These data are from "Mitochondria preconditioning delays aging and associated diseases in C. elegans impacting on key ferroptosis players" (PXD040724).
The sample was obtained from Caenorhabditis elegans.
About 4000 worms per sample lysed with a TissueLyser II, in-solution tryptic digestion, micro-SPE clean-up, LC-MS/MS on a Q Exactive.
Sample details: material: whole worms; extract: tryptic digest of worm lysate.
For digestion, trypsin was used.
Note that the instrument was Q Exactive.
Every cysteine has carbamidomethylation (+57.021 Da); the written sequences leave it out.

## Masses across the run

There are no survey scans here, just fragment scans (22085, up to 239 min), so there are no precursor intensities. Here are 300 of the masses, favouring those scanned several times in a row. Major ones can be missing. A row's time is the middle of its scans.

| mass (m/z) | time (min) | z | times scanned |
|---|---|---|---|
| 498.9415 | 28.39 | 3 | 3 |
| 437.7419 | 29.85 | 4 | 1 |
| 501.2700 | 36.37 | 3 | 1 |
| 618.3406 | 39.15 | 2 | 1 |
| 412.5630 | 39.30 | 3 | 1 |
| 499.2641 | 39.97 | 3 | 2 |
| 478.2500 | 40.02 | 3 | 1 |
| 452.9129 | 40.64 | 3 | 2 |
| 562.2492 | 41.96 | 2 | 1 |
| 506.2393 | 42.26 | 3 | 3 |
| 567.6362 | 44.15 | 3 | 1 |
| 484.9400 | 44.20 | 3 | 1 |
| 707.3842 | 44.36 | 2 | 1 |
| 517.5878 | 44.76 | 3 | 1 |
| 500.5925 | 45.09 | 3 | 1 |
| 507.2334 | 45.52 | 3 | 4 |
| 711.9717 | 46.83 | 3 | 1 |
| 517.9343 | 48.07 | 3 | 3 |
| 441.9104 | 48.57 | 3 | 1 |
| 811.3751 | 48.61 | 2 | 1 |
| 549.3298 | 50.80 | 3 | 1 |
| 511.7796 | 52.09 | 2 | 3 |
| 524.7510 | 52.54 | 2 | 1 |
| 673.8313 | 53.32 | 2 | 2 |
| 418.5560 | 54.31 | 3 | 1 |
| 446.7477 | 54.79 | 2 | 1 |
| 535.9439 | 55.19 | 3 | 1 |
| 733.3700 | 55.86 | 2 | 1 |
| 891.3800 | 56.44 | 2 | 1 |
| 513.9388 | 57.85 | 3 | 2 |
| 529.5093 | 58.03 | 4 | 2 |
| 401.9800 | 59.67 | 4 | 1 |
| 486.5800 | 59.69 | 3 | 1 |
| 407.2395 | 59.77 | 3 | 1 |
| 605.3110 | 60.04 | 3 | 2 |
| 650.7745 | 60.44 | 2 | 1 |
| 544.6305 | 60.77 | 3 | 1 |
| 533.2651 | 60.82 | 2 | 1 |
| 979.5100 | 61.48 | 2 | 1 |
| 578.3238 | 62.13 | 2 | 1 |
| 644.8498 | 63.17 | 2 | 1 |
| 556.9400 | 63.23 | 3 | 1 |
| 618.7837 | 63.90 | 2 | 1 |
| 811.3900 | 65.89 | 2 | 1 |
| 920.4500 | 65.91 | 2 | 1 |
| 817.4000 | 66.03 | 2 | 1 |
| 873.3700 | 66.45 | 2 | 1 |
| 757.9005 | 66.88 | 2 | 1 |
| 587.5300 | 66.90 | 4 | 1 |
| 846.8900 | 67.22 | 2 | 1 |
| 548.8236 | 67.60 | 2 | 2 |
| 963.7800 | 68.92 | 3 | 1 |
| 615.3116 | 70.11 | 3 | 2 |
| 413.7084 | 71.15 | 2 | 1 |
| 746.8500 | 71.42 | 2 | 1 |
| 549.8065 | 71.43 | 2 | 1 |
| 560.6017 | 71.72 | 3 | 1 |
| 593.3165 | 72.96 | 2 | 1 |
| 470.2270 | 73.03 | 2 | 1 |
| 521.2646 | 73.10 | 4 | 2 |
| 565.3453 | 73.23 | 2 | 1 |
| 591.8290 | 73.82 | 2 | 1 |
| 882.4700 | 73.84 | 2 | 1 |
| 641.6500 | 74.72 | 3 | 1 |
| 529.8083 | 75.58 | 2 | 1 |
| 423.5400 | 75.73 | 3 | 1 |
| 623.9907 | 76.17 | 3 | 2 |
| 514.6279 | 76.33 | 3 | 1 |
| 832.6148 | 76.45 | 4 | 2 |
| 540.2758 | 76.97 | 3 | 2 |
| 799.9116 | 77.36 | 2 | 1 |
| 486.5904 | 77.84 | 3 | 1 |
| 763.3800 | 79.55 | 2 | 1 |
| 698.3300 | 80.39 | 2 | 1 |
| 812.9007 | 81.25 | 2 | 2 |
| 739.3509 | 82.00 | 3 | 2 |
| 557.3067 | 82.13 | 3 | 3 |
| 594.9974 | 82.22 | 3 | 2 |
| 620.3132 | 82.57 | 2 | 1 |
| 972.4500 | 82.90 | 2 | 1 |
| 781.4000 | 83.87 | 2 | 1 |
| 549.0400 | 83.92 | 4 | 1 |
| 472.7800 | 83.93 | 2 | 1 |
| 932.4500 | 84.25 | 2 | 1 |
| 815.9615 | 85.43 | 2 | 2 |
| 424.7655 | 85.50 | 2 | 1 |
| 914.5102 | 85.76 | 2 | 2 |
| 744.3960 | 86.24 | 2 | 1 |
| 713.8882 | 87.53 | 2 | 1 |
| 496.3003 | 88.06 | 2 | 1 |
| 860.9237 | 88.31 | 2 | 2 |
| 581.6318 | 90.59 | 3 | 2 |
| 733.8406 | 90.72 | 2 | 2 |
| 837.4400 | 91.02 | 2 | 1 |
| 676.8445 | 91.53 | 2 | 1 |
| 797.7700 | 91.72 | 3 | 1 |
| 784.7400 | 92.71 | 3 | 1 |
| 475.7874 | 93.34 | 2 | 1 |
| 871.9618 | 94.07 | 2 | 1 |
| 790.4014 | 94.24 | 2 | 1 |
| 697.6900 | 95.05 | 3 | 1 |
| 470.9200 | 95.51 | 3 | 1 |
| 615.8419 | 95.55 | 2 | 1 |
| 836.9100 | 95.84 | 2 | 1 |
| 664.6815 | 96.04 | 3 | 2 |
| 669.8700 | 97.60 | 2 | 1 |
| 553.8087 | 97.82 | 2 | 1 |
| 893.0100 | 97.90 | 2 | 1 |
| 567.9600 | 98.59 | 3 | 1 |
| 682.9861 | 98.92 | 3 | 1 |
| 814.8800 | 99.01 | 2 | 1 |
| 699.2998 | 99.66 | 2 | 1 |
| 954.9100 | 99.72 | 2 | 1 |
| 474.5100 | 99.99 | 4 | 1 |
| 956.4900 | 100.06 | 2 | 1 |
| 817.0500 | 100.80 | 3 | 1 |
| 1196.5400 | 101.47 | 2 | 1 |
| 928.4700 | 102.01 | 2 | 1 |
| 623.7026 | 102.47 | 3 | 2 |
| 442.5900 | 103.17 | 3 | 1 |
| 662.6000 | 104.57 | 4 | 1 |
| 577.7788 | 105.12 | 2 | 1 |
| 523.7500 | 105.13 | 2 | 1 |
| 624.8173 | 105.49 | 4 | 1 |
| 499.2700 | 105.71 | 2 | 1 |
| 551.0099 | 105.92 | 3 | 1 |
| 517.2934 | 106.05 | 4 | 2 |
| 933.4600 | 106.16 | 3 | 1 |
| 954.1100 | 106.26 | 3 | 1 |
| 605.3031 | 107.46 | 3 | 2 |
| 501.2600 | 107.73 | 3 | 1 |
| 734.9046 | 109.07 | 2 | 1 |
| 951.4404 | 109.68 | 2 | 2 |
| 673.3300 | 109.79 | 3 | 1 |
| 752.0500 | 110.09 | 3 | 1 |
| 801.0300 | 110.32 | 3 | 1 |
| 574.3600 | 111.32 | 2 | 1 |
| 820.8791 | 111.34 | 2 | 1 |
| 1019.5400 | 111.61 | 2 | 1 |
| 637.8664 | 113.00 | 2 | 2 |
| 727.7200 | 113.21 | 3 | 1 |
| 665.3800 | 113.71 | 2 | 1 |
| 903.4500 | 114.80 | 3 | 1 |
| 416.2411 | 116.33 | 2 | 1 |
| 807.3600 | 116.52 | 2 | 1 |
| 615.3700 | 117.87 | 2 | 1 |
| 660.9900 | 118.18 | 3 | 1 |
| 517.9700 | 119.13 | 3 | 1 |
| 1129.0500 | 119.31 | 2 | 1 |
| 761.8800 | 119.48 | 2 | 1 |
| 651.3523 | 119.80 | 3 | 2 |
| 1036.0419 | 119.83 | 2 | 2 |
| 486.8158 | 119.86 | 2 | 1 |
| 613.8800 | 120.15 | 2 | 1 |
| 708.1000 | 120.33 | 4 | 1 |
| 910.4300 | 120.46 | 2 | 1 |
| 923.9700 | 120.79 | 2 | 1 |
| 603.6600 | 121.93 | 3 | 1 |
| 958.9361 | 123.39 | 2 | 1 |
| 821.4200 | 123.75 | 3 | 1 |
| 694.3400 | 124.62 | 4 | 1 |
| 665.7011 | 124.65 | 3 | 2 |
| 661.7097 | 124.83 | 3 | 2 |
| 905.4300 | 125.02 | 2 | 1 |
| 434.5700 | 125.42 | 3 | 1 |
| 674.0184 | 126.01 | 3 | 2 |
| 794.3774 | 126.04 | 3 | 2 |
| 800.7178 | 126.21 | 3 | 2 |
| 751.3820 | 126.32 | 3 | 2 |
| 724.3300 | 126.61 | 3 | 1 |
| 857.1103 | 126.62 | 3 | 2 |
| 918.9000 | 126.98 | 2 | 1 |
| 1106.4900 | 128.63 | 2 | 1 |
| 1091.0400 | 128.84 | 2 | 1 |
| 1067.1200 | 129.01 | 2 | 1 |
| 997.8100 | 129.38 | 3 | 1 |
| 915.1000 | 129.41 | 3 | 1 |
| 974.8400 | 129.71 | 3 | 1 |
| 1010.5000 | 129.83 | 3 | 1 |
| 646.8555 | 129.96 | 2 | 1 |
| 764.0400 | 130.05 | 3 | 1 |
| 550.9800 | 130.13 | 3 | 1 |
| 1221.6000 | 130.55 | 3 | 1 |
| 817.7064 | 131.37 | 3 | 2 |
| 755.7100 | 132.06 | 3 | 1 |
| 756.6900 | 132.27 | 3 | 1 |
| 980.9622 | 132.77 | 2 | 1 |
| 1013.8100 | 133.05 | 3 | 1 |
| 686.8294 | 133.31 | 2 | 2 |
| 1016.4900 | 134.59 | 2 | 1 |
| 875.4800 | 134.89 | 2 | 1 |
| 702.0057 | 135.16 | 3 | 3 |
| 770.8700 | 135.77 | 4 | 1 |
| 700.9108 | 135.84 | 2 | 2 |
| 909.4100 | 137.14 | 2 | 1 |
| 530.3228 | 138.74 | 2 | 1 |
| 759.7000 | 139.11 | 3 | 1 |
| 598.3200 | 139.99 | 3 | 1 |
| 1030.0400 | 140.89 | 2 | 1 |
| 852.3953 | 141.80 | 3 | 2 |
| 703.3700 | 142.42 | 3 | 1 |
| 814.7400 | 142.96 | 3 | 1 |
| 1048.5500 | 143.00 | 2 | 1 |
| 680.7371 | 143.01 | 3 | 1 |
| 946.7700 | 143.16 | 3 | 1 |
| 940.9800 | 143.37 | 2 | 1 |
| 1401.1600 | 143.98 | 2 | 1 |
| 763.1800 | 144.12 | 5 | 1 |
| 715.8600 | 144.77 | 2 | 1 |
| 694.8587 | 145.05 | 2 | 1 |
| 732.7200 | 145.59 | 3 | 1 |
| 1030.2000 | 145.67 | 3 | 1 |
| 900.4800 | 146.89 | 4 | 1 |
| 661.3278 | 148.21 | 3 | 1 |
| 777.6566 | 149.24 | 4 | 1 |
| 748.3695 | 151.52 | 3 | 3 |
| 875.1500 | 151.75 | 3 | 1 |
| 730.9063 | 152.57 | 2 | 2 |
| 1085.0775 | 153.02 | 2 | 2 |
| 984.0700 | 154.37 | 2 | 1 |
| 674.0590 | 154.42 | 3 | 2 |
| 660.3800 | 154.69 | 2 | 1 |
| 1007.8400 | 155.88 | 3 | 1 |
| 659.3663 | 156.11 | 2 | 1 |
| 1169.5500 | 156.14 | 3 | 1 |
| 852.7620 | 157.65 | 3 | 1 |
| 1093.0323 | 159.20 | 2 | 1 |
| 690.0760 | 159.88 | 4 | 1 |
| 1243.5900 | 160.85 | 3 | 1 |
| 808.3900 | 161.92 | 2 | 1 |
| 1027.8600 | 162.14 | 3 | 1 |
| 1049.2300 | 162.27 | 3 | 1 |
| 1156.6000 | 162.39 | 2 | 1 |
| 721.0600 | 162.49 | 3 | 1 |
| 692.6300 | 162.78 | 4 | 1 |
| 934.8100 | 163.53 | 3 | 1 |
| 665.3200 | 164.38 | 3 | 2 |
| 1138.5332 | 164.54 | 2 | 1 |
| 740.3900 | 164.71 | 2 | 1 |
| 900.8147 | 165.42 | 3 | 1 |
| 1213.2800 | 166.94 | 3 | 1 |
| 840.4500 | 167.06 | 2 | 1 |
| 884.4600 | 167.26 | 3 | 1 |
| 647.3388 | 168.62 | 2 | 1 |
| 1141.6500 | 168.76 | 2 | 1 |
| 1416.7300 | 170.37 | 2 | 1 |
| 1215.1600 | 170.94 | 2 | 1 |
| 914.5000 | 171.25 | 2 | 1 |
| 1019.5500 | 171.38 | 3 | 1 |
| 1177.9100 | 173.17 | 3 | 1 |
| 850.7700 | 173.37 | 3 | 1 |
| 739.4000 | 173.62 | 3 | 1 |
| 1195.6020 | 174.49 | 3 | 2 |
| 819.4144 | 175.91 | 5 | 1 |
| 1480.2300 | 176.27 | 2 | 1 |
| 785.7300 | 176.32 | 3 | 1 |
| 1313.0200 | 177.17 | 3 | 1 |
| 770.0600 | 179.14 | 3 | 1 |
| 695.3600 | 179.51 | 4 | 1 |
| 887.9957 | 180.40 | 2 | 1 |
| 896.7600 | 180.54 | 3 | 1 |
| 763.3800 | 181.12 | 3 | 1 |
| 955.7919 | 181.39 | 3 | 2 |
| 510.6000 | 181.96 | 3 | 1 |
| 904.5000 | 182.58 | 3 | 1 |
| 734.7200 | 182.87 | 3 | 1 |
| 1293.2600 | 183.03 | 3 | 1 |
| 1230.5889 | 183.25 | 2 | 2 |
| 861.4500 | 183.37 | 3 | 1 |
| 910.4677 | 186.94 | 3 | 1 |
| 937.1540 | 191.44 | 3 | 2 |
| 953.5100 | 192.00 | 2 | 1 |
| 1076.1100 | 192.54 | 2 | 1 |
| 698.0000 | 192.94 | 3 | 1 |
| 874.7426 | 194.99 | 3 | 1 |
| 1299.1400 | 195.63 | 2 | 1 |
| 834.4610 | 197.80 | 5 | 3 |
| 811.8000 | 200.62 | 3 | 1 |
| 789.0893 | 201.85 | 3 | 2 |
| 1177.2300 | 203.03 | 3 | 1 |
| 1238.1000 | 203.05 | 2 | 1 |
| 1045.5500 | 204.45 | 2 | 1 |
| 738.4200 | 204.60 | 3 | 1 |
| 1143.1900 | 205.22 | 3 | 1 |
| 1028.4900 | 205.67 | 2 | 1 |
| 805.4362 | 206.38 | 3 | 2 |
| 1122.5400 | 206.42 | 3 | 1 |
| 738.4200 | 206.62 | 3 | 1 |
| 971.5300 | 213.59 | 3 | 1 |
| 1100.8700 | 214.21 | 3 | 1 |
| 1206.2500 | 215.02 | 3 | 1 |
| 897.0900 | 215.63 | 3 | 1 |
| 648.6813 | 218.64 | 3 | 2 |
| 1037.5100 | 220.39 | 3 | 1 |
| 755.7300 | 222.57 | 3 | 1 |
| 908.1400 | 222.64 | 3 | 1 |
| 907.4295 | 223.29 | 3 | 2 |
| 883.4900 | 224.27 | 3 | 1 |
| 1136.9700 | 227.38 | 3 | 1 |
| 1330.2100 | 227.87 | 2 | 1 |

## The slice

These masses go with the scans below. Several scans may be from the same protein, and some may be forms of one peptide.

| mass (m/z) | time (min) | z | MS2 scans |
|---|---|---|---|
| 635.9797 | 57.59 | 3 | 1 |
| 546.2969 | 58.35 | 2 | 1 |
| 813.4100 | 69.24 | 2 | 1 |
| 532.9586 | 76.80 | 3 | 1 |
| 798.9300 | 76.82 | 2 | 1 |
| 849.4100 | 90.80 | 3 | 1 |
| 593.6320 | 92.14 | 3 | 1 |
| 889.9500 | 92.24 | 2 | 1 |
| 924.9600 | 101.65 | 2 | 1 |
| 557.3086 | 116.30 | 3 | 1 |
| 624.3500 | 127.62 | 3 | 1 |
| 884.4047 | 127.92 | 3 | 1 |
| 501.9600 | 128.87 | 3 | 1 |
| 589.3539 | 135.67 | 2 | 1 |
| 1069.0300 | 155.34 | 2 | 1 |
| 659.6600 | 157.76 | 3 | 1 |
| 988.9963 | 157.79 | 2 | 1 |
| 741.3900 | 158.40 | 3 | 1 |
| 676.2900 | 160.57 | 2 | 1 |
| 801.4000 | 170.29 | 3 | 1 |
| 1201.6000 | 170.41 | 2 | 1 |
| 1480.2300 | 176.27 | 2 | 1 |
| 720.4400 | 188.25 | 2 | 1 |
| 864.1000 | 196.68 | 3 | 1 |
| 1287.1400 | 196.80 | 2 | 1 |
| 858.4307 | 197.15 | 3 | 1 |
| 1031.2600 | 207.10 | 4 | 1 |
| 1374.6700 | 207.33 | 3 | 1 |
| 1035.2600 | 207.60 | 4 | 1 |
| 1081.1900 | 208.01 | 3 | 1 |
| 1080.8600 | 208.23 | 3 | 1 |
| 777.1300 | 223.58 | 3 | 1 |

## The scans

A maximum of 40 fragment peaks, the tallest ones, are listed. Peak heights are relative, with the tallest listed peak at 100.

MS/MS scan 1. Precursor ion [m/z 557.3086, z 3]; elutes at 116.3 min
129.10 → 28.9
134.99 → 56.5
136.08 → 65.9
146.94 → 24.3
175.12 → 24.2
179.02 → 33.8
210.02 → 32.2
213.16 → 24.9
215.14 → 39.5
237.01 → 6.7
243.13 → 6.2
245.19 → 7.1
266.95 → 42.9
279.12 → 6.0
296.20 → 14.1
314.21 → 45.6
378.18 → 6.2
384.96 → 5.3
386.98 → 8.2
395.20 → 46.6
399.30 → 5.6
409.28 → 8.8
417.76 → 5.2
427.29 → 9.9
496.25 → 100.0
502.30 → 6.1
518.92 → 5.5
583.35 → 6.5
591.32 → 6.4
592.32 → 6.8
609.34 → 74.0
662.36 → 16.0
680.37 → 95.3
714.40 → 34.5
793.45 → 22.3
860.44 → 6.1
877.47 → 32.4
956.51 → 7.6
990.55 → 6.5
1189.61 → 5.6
Top hit: LKGNLGMYLALTGYR [confident, 99%]
Fragment matches:
136.08	Imm-Y
175.12	y1
215.14	LT internal
378.18	y3-NH3
395.20	y3
496.25	y4
583.35	b6
591.32	y5-H2O
609.34	y5
662.36	y6-H2O
680.37	y6
714.40	b7
793.45	y7
860.44	b8-NH3
877.47	b8
956.51	y8
990.55	b9

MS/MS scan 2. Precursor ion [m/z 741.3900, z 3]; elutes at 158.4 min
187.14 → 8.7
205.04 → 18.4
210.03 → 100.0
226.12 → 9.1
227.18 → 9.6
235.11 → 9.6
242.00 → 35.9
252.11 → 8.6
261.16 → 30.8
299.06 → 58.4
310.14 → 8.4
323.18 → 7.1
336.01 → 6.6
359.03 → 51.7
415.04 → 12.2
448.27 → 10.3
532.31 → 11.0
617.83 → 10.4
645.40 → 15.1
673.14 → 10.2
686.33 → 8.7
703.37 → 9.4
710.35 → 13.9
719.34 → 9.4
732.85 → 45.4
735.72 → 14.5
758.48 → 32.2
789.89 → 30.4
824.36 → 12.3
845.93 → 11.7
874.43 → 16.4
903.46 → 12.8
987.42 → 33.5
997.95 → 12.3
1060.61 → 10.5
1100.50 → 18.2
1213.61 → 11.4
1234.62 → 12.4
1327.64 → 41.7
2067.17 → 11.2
Top hit: DFFREEYILNHLIGTLNK [confident, 99%]
Fragment matches:
235.11	a2
261.16	y2
448.27	y8^2+
532.31	y5
645.40	y6
732.85	b11^2+
735.72	parent-NH3^3+
758.48	y7
824.36	b6
845.93	b13^2+
874.43	b14^2+
987.42	b7
1100.50	b8
1327.64	b10

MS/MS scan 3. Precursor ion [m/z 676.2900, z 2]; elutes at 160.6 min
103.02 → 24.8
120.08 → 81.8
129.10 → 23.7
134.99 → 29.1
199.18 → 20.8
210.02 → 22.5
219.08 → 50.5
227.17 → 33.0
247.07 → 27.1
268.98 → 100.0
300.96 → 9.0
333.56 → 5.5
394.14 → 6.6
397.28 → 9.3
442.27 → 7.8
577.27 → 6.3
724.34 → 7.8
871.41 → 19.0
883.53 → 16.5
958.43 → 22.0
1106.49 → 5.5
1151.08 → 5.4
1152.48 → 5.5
Top hit: DMFSFFNNAMK [probable, 90%]
Fragment matches:
120.08	Imm-F
129.10	y1-H2O
219.08	a2
247.07	b2
394.14	b3
577.27	y5
724.34	y6
871.41	y7
958.43	y8

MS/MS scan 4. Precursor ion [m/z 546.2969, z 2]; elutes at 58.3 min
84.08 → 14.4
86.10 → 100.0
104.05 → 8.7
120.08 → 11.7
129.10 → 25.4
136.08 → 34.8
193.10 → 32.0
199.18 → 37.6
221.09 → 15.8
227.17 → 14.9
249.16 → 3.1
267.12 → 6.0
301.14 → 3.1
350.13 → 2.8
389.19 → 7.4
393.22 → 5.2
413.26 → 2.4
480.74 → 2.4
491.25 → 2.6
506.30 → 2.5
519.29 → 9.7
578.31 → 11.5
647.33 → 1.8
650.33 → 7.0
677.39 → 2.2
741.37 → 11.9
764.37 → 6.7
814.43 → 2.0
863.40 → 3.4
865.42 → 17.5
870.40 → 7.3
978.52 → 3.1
Top hit: ILTNMSVGTR [probable, 90%]
Fragment matches:
86.10	Imm-L/I
104.05	Imm-M
199.18	a2
227.17	b2
480.74	y9-H2O^2+
519.29	y5
650.33	y6
764.37	y7
865.42	y8
Probable second peptide in the scan: GYEYGQAFR (2+), giving b2 221.09, b3 350.13, y3 393.22, y5 578.31, y6 741.37, y7 870.40

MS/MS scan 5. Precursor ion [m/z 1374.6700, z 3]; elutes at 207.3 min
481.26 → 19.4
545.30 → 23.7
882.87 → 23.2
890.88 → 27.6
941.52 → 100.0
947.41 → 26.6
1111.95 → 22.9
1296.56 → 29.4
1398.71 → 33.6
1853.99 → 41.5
Top hit: HHPQNWMMYALNGAEIIFN[+0.9840]PSATVGALSEPLWGIEAR [unlikely, 30%] / HHPQNWMMYALNGAEIIFNPSATVGALSEPLWGIEAR at M+1 [unlikely, 15%] / HHPQNWMMYALN[+0.9840]GAEIIFNPSATVGALSEPLWGIEAR [unlikely, 15%]
Fragment matches under the best match:
545.30	y5
890.88	b15^2+
941.52	y8
1296.56	b10
1398.71	y13
1853.99	y18

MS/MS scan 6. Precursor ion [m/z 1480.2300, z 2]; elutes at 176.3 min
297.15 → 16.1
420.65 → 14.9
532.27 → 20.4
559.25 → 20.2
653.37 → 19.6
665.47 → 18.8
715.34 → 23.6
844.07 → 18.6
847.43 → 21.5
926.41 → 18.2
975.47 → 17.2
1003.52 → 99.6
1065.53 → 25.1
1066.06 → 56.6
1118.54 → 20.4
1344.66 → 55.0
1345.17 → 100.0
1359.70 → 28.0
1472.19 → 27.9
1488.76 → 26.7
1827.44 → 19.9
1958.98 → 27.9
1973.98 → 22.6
Top hit: [+42.0106]-SAAPAQFDGVETALAEKLDGVSLDEVER [probable, 90%]
Fragment matches:
532.27	y4
559.25	PAQFD internal
715.34	b7
1003.52	y9
1065.53	y20^2+
1118.54	y10
1344.66	y25^2+
1345.17	y25^2+ 13C
1359.70	y12
1488.76	y13
1973.98	y18

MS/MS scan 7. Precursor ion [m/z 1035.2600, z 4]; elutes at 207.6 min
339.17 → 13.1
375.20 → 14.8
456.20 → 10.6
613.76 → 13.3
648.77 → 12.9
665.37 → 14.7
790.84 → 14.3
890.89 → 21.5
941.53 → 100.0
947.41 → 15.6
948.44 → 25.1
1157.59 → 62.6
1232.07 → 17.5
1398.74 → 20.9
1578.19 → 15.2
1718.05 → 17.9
Top hit: HHPQNWM[+15.9949]MYALNGAEIIFNPSATVGALSEPLWGIEAR at M+1 [unlikely, 20%] / HHPQNWM[+15.9949]MYALN[+0.9840]GAEIIFNPSATVGALSEPLWGIEAR [unlikely, 15%] / HHPQNWMM[+15.9949]YALNGAEIIFNPSATVGALSEPLWGIEAR at M+1 [unlikely, 10%]
Fragment matches under the best match:
375.20	y3
941.53	y8
947.41	b7
1157.59	y10
1398.74	y13

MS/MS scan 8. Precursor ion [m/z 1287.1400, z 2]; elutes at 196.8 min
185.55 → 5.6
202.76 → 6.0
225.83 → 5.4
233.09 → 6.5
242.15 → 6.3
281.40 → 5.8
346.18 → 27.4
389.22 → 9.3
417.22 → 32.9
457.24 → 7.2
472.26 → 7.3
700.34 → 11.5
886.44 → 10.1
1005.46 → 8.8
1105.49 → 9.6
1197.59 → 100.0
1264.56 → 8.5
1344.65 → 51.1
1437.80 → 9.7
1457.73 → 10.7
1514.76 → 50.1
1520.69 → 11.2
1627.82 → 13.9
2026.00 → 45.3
Top hit: TMLAMPETALGLFPDVGGSYFLSR [probable, 90%]
Fragment matches:
233.09	b2
242.15	ALG internal
346.18	b3
417.22	b4
886.44	y8
1197.59	y11
1344.65	y12
1457.73	y13
1514.76	y14
1627.82	y15
2026.00	y19

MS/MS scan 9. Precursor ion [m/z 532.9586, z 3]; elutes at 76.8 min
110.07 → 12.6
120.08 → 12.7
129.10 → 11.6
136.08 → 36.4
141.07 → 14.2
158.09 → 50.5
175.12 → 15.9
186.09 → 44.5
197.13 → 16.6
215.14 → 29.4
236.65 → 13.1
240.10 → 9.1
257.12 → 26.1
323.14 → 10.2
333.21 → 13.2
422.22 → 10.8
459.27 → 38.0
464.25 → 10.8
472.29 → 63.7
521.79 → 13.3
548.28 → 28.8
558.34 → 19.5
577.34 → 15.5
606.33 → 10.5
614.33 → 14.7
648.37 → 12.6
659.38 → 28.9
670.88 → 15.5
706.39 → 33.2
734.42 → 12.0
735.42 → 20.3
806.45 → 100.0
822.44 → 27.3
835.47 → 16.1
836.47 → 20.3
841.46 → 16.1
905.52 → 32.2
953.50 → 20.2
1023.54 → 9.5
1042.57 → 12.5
Top hit: NAAIANHVFTVGINR [confident, 99%]
Fragment matches:
110.07	Imm-H
120.08	Imm-F
158.09	a2
175.12	y1
186.09	b2
240.10	b3-NH3
257.12	b3
323.14	ANH internal
422.22	ANHV internal
459.27	y4
521.79	y9^2+
558.34	y5
614.33	y11^2+
659.38	y6
670.88	y12^2+
706.39	y13^2+
806.45	y7
905.52	y8
1042.57	y9
Probable second peptide in the scan: RYVEPITYVPVTR (3+), giving y4 472.29, b4 548.28, y6 734.42, y7 835.47

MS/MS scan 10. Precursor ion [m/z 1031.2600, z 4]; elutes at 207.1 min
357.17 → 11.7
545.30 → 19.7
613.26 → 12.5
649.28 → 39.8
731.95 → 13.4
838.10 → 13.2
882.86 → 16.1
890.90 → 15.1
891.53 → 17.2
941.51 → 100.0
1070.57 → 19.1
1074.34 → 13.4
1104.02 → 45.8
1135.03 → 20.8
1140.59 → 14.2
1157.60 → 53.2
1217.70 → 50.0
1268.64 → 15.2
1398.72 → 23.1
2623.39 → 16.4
Top hit: HHPQNWMMYALNGAEIIFNPSATVGALSEPLWGIEAR at M+1 [unlikely, 20%] / HHPQNWMMYALNGAEIIFN[+0.9840]PSATVGALSEPLWGIEAR [unlikely, 20%] / HHPQNWMMYALN[+0.9840]GAEIIFNPSATVGALSEPLWGIEAR [unlikely, 15%]
Fragment matches under the best match:
545.30	y5
613.26	b9^2+
890.90	b15^2+
941.51	y8
1070.57	y9
1140.59	y10-NH3
1157.60	y10
1398.72	y13

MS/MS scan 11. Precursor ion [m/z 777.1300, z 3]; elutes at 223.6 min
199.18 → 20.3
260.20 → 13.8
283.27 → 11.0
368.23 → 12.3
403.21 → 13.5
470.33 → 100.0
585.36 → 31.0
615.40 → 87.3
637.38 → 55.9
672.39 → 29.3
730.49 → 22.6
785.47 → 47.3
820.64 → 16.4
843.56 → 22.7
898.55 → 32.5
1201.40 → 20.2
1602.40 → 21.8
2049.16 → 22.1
Top hit: LLTIFSNILGPYVLLSPIDLK [probable, 90%]
Fragment matches:
199.18	a2
260.20	y2
585.36	y5
672.39	y6
785.47	y7
898.55	y8

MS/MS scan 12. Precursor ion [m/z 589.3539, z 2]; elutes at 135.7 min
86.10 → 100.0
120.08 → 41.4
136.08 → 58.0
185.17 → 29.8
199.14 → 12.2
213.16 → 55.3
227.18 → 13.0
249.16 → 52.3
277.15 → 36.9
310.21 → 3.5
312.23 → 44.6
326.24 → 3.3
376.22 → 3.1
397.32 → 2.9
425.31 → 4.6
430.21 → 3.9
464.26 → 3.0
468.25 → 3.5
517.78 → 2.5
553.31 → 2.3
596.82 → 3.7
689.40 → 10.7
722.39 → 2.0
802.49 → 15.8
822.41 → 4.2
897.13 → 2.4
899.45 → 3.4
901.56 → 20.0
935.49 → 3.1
Top hit: YLVLANMLIK [probable, 90%]
Fragment matches:
86.10	Imm-L/I
136.08	Imm-Y
185.17	LV-CO internal
213.16	LV internal
227.18	LI internal
249.16	a2
277.15	b2
326.24	LVL internal
376.22	b3
430.21	LANM internal
689.40	y6
802.49	y7
901.56	y8

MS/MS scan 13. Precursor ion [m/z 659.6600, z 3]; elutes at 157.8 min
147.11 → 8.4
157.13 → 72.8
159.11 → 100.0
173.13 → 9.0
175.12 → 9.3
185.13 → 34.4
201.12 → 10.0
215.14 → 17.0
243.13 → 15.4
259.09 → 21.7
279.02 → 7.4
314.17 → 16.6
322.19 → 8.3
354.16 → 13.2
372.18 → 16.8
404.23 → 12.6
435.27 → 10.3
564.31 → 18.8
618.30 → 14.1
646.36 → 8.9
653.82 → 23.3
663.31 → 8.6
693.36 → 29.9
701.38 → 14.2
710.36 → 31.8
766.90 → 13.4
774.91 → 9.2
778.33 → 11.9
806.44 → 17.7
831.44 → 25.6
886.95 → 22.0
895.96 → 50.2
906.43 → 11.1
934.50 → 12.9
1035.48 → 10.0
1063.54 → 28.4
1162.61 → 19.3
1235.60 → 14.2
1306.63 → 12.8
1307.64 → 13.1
Top hit: SVEEILASLEKDGSDWAK [probable, 90%]
Fragment matches:
147.11	y1
159.11	a2
201.12	y2-NH3
215.14	EI-CO internal
243.13	EI internal
259.09	EE internal
354.16	EEI-H2O internal
372.18	EEI internal
404.23	y3
618.30	y11^2+
653.82	y12^2+
663.31	y6
710.36	y13^2+
766.90	y14^2+
778.33	y7
831.44	y15^2+
886.95	y16-H2O^2+
895.96	y16^2+
906.43	y8
1035.48	y9
1235.60	y11
1306.63	y12
1307.64	y12 13C
Probable second peptide in the scan: AIEIEQKVEQLEEIFR (3+), giving y1 175.12, b2 185.13, b3 314.17, y2 322.19, y3 435.27, y4 564.31, y5 693.36, y6 806.44, y7 934.50, y8 1063.54, y9 1162.61

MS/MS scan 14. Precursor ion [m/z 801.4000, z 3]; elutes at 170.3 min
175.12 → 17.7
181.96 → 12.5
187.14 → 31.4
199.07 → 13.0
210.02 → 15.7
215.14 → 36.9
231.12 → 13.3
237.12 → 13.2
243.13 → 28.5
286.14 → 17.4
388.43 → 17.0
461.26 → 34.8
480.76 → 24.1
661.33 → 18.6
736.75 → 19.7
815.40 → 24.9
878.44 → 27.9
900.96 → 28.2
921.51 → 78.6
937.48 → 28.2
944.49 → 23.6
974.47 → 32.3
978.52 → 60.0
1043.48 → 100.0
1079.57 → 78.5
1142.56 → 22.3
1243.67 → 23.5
Top hit: LPWTEFAESVYTGPTTQFLSK [possible, 60%]
Fragment matches:
461.26	y8^2+
480.76	y9-H2O^2+
921.51	y8
974.47	b8
978.52	y9
1043.48	b9-H2O
1079.57	y10
1142.56	b10-H2O

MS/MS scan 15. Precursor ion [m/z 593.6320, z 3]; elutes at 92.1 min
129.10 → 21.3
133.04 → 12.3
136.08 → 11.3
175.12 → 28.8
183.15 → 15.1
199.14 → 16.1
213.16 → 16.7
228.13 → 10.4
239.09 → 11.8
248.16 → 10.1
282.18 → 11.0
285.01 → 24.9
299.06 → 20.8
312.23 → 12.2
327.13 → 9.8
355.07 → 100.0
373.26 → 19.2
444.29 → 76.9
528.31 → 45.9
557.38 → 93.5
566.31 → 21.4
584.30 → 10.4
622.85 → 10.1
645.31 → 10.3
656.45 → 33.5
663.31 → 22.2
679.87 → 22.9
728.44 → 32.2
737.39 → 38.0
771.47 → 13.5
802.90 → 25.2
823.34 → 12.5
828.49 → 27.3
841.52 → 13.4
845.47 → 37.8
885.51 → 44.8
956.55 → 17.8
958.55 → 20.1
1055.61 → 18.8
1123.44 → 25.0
Top hit: GSGDKAFCAGGDVLAVVR [confident, 99%]
Fragment matches:
133.04	Imm-C(cam)
175.12	y1
199.14	VV internal
213.16	VL internal
373.26	y3
444.29	y4
557.38	y5
656.45	y6
663.31	b7
771.47	y7
823.34	b8
828.49	y8
885.51	y9
956.55	y10
1123.44	b12

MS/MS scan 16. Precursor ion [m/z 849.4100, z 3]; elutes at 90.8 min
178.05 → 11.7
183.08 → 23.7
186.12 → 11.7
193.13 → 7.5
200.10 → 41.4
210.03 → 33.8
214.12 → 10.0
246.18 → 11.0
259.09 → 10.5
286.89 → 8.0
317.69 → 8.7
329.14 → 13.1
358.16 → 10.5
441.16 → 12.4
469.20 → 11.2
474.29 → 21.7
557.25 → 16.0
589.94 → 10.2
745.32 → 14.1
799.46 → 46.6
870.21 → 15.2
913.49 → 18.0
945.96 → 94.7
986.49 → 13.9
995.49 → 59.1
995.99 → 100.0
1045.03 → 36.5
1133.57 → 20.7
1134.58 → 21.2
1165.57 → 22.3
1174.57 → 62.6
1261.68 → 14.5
Top hit: AQEEVVGEEEANKGYNPLDVEVK [confident, 99%]
Fragment matches:
183.08	b2-NH3
186.12	KG internal
200.10	b2
246.18	y2
259.09	EE internal
329.14	b3
358.16	EEV internal
441.16	b4-NH3
474.29	y4
557.25	b5
799.46	y7
913.49	y8
945.96	y17^2+
986.49	y18-H2O^2+
995.49	y18^2+
995.99	y18^2+ 13C
1045.03	y19^2+
1133.57	y10
1134.58	y10 13C
1261.68	y11

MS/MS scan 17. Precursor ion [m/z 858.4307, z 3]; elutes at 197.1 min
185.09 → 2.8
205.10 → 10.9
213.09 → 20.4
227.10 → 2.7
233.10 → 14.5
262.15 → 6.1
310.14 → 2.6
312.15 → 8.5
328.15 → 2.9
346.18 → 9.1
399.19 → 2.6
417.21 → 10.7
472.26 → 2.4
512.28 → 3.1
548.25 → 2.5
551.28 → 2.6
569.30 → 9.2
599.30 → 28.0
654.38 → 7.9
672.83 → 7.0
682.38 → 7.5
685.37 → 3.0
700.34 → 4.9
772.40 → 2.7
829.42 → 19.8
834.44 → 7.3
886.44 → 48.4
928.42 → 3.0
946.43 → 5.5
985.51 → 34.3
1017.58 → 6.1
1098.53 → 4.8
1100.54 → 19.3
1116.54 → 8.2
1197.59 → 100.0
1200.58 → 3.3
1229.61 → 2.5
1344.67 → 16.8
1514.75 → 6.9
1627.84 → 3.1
Same neutral mass as scan 8, in a different charge state and at about the same time. The peaks in common include scan 8's b2, b3, b4, y8, y11, y12, y14 and y15.
Top hit: TMLAMPETALGLFPDVGGSYFLSR [confident, 99%]
Fragment matches:
185.09	PD-CO internal
205.10	a2
213.09	PD internal
227.10	PE internal
233.10	b2
262.15	y2
310.14	PET-H2O internal
312.15	PDV internal
328.15	PET internal
346.18	b3
417.21	b4
512.28	PETAL internal
548.25	b5
569.30	PETALG internal
599.30	y11^2+
672.83	y12^2+
685.37	y5
772.40	y6
829.42	y7
886.44	y8
928.42	b9-H2O
946.43	b9
985.51	y9
1098.53	b11-H2O
1100.54	y10
1116.54	b11
1197.59	y11
1229.61	b12
1344.67	y12
1514.75	y14
1627.84	y15

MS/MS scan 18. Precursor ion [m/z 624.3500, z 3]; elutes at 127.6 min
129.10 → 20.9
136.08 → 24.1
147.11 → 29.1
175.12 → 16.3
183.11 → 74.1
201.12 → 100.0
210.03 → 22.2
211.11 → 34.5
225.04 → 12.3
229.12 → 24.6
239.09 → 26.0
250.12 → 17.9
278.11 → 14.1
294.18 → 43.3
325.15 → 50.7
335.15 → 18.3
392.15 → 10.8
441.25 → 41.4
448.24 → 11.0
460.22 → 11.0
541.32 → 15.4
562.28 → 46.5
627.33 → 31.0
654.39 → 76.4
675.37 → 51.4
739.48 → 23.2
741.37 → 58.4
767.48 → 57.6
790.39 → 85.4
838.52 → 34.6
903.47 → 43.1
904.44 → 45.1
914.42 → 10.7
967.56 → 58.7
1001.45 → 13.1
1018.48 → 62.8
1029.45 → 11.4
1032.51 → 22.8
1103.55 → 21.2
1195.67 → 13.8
Top hit: VREGVLIAELDLNLCR at M+1 [confident, 99%]
Fragment matches:
175.12	y1
201.12	LD-CO internal
229.12	LD internal
335.15	y2
448.24	y3
541.32	b5
562.28	y4
654.39	b6
675.37	y5
739.48	a7
767.48	b7
790.39	y6
838.52	b8
903.47	y7
967.56	b9
1032.51	y8
1103.55	y9
1195.67	b11

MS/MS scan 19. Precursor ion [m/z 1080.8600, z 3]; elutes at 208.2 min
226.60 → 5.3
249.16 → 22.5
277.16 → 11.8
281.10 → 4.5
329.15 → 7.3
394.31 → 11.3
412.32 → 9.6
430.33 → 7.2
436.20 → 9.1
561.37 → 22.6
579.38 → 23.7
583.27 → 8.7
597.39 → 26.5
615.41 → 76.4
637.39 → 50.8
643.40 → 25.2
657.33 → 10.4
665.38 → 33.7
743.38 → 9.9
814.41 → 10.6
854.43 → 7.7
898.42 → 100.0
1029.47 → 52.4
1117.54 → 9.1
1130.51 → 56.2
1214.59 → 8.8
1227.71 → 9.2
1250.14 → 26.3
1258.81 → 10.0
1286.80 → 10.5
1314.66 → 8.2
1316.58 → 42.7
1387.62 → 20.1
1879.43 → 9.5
Top hit: VGAMIEAAASAGANVIGLQEAWTMPFAFCTR [probable, 90%]
Fragment matches:
329.15	QEA internal
436.20	y3
583.27	y4
743.38	b8
814.41	b9
898.42	y7
1029.47	y8
1130.51	y9
1214.59	b14
1316.58	y10
1387.62	y11

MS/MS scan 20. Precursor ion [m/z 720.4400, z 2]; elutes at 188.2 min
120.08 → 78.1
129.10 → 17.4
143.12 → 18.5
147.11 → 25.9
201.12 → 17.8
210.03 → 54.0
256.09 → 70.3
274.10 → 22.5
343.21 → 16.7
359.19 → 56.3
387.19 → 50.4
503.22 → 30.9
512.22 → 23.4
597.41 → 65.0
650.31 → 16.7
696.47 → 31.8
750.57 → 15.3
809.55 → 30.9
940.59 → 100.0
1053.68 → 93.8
Top hit: DTGIIMLVPVILR [confident, 99%]
Fragment matches:
256.09	b3-H2O
274.10	b3
359.19	a4
387.19	b4
597.41	y5
696.47	y6
809.55	y7
940.59	y8
1053.68	y9

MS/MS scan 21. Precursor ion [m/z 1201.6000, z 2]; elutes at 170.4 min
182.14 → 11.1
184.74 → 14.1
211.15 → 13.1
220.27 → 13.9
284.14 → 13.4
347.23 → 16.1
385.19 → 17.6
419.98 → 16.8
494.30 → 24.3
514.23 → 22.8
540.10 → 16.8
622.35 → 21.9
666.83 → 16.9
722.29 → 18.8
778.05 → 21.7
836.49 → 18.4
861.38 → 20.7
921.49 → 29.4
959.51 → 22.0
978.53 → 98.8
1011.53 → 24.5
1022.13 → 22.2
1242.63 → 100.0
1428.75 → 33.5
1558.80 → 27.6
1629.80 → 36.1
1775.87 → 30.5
Top hit: LPWTEFAESVYTGPTTQFLSK [probable, 90%]
Fragment matches:
211.15	b2
284.14	PW internal
347.23	y3
385.19	PWT internal
494.30	y4
514.23	PWTE internal
622.35	y5
921.49	y8
978.53	y9
1242.63	y11
1428.75	y13
1775.87	y16

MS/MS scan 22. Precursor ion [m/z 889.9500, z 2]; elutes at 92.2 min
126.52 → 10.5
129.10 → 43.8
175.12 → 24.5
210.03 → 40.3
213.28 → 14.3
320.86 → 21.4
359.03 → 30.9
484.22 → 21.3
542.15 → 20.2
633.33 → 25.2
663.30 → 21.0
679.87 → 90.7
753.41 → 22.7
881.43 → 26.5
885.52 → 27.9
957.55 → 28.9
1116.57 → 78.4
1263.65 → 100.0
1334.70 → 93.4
The same neutral mass as scan 15, at another charge and at about the same time. Shared peaks include scan 15's b7, y1 and y9.
Top hit: GSGDKAFCAGGDVLAVVR [probable, 90%]
Fragment matches:
175.12	y1
663.30	b7
881.43	parent-NH3^2+
885.52	y9
1116.57	y11
1263.65	y12
1334.70	y13

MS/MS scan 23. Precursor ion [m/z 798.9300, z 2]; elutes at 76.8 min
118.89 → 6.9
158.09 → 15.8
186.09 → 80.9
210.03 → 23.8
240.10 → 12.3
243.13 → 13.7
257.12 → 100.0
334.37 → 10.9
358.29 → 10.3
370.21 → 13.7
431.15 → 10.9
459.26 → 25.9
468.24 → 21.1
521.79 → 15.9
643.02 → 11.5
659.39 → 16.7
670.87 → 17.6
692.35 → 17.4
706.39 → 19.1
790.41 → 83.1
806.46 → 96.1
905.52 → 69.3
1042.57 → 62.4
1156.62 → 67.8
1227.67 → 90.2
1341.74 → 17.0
The same neutral mass as scan 9, in a different charge state and at about the same time. Shared peaks include that scan's y4, y6, y7, y8, y9, y9^2+, y12^2+ and y13^2+.
Top hit: NAAIANHVFTVGINR [confident, 99%]
Fragment matches:
158.09	a2
186.09	b2
240.10	b3-NH3
257.12	b3
370.21	b4
459.26	y4
521.79	y9^2+
659.39	y6
670.87	y12^2+
692.35	b7
706.39	y13^2+
790.41	parent-NH3^2+
806.46	y7
905.52	y8
1042.57	y9
1156.62	y10
1227.67	y11

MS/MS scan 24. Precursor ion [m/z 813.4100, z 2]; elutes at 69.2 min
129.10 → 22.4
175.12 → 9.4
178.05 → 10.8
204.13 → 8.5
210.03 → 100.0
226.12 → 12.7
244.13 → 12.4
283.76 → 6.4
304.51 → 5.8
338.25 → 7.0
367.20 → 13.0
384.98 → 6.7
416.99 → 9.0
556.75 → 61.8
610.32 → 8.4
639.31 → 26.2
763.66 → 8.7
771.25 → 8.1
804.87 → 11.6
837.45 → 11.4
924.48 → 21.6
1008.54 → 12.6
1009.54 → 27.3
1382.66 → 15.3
Top hit: DKTEDLSGAVATAYGK [probable, 90%]
Fragment matches:
129.10	y1-H2O
204.13	y2
226.12	b2-H2O
244.13	b2
367.20	y3
610.32	y6
837.45	y9
924.48	y10
1382.66	y14

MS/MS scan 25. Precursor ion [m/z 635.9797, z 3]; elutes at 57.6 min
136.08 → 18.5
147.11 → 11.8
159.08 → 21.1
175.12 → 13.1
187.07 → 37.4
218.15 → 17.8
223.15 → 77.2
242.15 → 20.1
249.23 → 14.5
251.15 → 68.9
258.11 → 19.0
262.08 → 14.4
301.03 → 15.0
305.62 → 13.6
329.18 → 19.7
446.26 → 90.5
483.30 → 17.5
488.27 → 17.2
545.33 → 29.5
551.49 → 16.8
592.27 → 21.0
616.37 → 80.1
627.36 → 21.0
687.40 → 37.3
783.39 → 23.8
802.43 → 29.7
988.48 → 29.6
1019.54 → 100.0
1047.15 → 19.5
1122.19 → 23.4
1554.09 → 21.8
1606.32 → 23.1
Top hit: AKFENAGEADADAAVVEAK [probable, 90%]
Fragment matches:
147.11	y1
218.15	y2
242.15	AAV internal
258.11	AGE internal
329.18	y3-H2O
446.26	y4
545.33	y5
616.37	y6
687.40	y7
802.43	y8

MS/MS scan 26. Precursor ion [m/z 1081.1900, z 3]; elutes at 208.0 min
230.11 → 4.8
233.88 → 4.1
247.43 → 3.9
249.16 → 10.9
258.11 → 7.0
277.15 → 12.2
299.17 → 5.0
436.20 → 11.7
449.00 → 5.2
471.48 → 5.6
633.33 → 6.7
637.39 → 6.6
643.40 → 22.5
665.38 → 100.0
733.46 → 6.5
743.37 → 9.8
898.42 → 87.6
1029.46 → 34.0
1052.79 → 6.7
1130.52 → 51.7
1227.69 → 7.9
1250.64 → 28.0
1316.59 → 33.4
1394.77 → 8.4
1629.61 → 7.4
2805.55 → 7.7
Top hit: VGAMIEAAASAGANVIGLQEAWTMPFAFCTR at M+1 [unlikely, 35%] / VGAMIEAAASAGAN[+0.9840]VIGLQEAWTMPFAFCTR [unlikely, 20%] / VGAMIEAAASAGANVIGLQ[+0.9840]EAWTMPFAFCTR [unlikely, 5%]
Fragment matches under the best match:
258.11	QE internal
299.17	GLQ internal
436.20	y3
743.37	b8
898.42	y7
1029.46	y8
1130.52	y9
1316.59	y10

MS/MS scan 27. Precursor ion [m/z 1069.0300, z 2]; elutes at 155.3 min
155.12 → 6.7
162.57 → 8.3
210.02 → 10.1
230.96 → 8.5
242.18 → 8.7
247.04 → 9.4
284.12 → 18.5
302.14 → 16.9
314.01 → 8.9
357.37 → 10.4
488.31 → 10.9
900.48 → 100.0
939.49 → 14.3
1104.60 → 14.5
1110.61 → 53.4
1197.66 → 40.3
Top hit: DSVVDNYFSPLPNNSDLKL [probable, 90%]
Fragment matches:
242.18	y2-H2O
284.12	b3-H2O
302.14	b3
488.31	y4
900.48	y8
1110.61	y10
1197.66	y11

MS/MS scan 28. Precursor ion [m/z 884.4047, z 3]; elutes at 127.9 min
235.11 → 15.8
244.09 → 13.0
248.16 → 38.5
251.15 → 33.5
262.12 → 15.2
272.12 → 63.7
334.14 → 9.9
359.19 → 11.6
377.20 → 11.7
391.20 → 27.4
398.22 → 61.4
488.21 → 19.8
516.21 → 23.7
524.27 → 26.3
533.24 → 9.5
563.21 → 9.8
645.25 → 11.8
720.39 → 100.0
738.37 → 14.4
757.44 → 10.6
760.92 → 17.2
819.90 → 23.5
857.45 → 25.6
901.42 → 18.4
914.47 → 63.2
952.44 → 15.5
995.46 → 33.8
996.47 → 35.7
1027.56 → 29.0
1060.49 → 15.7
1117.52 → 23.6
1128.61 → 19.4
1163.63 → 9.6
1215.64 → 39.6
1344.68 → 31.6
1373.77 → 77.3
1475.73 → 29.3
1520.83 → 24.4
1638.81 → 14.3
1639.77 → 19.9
Top hit: VGDFNESTYYMESTLGHPVFETK [confident, 99%]
Fragment matches:
244.09	NE internal
248.16	y2
262.12	FN internal
272.12	b3
359.19	y3-H2O
377.20	y3
516.21	b5-NH3
524.27	y4
533.24	b5
645.25	b6-NH3
720.39	y6
738.37	y13^2+
819.90	y14^2+
857.45	y7
901.42	y15^2+
914.47	y8
995.46	y17^2+
1027.56	y9
1128.61	y10
1215.64	y11
1344.68	y12
1475.73	y13

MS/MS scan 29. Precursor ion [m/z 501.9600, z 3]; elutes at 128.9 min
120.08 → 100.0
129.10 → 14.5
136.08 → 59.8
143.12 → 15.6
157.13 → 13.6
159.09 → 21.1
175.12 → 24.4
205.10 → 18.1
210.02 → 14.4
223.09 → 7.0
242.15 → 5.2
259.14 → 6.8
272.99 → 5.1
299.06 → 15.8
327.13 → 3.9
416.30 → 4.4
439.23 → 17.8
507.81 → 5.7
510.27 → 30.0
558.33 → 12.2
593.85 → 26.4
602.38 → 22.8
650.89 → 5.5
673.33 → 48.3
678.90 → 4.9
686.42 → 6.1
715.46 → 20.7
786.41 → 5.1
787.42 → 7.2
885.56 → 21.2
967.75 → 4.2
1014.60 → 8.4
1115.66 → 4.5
Top hit: FGIATEGLLWLKR [confident, 99%]
Fragment matches:
120.08	Imm-F
159.09	Imm-W
175.12	y1
205.10	b2
242.15	GIA internal
416.30	y3
507.81	y8^2+
558.33	y9^2+
593.85	y10^2+
602.38	y4
678.90	y12^2+
715.46	y5
885.56	y7
1014.60	y8
1115.66	y9

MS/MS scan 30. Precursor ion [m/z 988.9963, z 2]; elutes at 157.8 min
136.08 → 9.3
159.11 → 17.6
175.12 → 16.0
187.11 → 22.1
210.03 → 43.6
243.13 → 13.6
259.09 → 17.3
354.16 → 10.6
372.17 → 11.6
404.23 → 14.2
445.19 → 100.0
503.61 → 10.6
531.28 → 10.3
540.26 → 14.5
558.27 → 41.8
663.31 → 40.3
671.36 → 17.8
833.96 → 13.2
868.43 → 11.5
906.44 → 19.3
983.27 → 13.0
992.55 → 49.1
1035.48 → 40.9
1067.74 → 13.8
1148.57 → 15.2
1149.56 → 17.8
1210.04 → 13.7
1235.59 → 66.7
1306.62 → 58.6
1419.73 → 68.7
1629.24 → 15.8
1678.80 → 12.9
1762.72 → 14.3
Same neutral mass as scan 13, in a different charge state and at about the same time. Recurring here: that scan's y3, y6, y8, y9, y11 and y12.
Top hit: SVEEILASLEKDGSDWAK [confident, 99%]
Fragment matches:
159.11	a2
187.11	b2
243.13	EI internal
259.09	EE internal
404.23	y3
445.19	b4
540.26	b5-H2O
558.27	b5
663.31	y6
671.36	b6
906.44	y8
1035.48	y9
1148.57	y10
1149.56	y10 13C
1235.59	y11
1306.62	y12
1419.73	y13

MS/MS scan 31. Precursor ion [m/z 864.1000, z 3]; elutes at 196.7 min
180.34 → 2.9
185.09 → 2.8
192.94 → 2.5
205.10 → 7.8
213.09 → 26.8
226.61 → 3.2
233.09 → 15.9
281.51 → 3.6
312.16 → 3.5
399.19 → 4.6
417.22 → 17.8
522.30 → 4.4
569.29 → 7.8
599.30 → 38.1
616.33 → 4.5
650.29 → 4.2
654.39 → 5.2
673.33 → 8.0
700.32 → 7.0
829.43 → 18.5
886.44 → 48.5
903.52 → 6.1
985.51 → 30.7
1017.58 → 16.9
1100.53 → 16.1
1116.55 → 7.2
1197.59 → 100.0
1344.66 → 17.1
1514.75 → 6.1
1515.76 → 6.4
Top hit: TMLAM[+15.9949]PETALGLFPDVGGSYFLSR at M+1 [probable, 90%]
Fragment matches:
185.09	PD-CO internal
205.10	a2
213.09	PD internal
233.09	b2
312.16	PDV internal
417.22	b4
522.30	y4
569.29	PETALG internal
599.30	y11^2+
886.44	y8
985.51	y9
1100.53	y10
1197.59	y11
1344.66	y12

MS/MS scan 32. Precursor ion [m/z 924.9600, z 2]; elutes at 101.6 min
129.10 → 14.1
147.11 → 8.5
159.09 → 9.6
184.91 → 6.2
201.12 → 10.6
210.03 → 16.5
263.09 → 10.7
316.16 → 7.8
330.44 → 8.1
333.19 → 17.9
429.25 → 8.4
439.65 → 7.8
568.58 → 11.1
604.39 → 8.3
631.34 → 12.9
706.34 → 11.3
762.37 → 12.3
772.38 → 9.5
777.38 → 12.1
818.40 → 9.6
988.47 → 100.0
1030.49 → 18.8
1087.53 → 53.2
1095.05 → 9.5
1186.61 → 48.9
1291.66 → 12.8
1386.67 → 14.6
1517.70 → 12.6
Top hit: MMVTSLVVPNAGDQGTTK [probable, 90%]
Fragment matches:
129.10	y1-H2O
147.11	y1
201.12	VT internal
263.09	b2
706.34	y7
762.37	b7
777.38	y8
988.47	y10
1087.53	y11
1186.61	y12

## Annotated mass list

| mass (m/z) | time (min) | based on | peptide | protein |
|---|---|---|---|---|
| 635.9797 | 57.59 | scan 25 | AKFENAGEADADAAVVEAK | tag-273 |
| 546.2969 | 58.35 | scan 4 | ILTNMSVGTR | let-767 |
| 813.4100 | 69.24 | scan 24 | DKTEDLSGAVATAYGK | Glycolipid transfer protein domain-containing protein (Q9BKS2) |
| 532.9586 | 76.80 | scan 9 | NAAIANHVFTVGINR | upb-1 |
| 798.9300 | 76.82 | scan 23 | NAAIANHVFTVGINR | upb-1 |
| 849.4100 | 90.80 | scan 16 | AQEEVVGEEEANKGYNPLDVEVK | tag-273 |
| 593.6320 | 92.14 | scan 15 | GSGDKAFCAGGDVLAVVR | hach-1 |
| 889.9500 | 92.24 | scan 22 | GSGDKAFCAGGDVLAVVR | hach-1 |
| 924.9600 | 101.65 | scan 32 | MMVTSLVVPNAGDQGTTK | csn-2 |
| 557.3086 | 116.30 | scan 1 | LKGNLGMYLALTGYR | hach-1 |
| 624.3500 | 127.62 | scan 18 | VREGVLIAELDLNLCR at M+1 | upb-1 |
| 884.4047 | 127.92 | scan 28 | VGDFNESTYYMESTLGHPVFETK | upb-1 |
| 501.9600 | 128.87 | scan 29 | FGIATEGLLWLKR | Glycolipid transfer protein domain-containing protein (Q9BKS2) |
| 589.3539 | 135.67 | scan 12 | YLVLANMLIK | csn-2 |
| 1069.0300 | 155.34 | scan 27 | DSVVDNYFSPLPNNSDLKL | hach-1 |
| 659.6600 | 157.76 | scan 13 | SVEEILASLEKDGSDWAK | hach-1 |
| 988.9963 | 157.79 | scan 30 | SVEEILASLEKDGSDWAK | hach-1 |
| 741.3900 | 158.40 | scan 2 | DFFREEYILNHLIGTLNK | hach-1 |
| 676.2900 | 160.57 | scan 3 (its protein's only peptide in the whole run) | DMFSFFNNAMK | ugt-29 (rests on one peptide) |
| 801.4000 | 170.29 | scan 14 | LPWTEFAESVYTGPTTQFLSK (uncertain) | upb-1, if the peptide is right |
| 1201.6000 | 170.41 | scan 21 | LPWTEFAESVYTGPTTQFLSK | upb-1 |
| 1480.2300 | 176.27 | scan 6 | [+42.0106]-SAAPAQFDGVETALAEKLDGVSLDEVER | upb-1 |
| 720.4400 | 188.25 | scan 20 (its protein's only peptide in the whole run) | DTGIIMLVPVILR | BTB domain-containing protein (O44167) (rests on one peptide) |
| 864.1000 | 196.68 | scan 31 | TMLAM[+15.9949]PETALGLFPDVGGSYFLSR at M+1 | hach-1 |
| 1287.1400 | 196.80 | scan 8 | TMLAMPETALGLFPDVGGSYFLSR | hach-1 |
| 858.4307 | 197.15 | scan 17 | TMLAMPETALGLFPDVGGSYFLSR | hach-1 |
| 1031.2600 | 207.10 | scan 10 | HHPQNWMMYALNGAEIIFNPSATVGALSEPLWGIEAR at M+1 (only a guess) | upb-1, if the peptide is right |
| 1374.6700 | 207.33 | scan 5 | HHPQNWMMYALNGAEIIFN[+0.9840]PSATVGALSEPLWGIEAR (only a guess) | upb-1, if the peptide is right |
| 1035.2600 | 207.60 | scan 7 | HHPQNWM[+15.9949]MYALNGAEIIFNPSATVGALSEPLWGIEAR at M+1 (only a guess) | upb-1, if the peptide is right |
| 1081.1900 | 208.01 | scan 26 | VGAMIEAAASAGANVIGLQEAWTMPFAFCTR at M+1 (only a guess) | upb-1, if the peptide is right |
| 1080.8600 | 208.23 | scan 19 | VGAMIEAAASAGANVIGLQEAWTMPFAFCTR | upb-1 |
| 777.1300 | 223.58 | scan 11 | LLTIFSNILGPYVLLSPIDLK | let-767 |

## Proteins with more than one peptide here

- Scans 1, 2, 8, 13, 15, 17, 22, 27, 30 and 31: 6 peptides of 3-hydroxyisobutyryl-CoA hydrolase, mitochondrial (hach-1, Q19278). These scans cover residues 86-103, 119-136, 166-204, 275-292 and 368-386 of its 386 residues.
- Scans 4 and 11: 2 peptides of Very-long-chain 3-oxooacyl-coA reductase let-767 (let-767, Q09517). These scans cover residues 22-42 and 293-302 of its 316 residues.
- Scans 6, 9, 18, 19, 21, 23 and 28: 6 peptides of Beta-ureidopropionase (upb-1, Q19437). These scans cover residues 2-29, 102-132, 135-155, 204-226, 276-290 and 335-350 of its 387 residues. Scans 5, 7, 10, 14 and 26 may belong here too.
- Scans 12 and 32: 2 peptides of COP9 signalosome complex subunit 2 (csn-2, O01422). These scans cover residues 279-288 and 418-435 of its 495 residues.
- Scans 16 and 25: 2 peptides of LIM zinc-binding domain-containing protein (tag-273, A0A061AD47). These scans cover residues 565-587 and 692-710 of its 891 residues.
- Scans 24 and 29: 2 peptides of Glycolipid transfer protein domain-containing protein (CELE_Y82E9BR.14, Q9BKS2). These scans cover residues 107-119 and 142-157 of its 231 residues.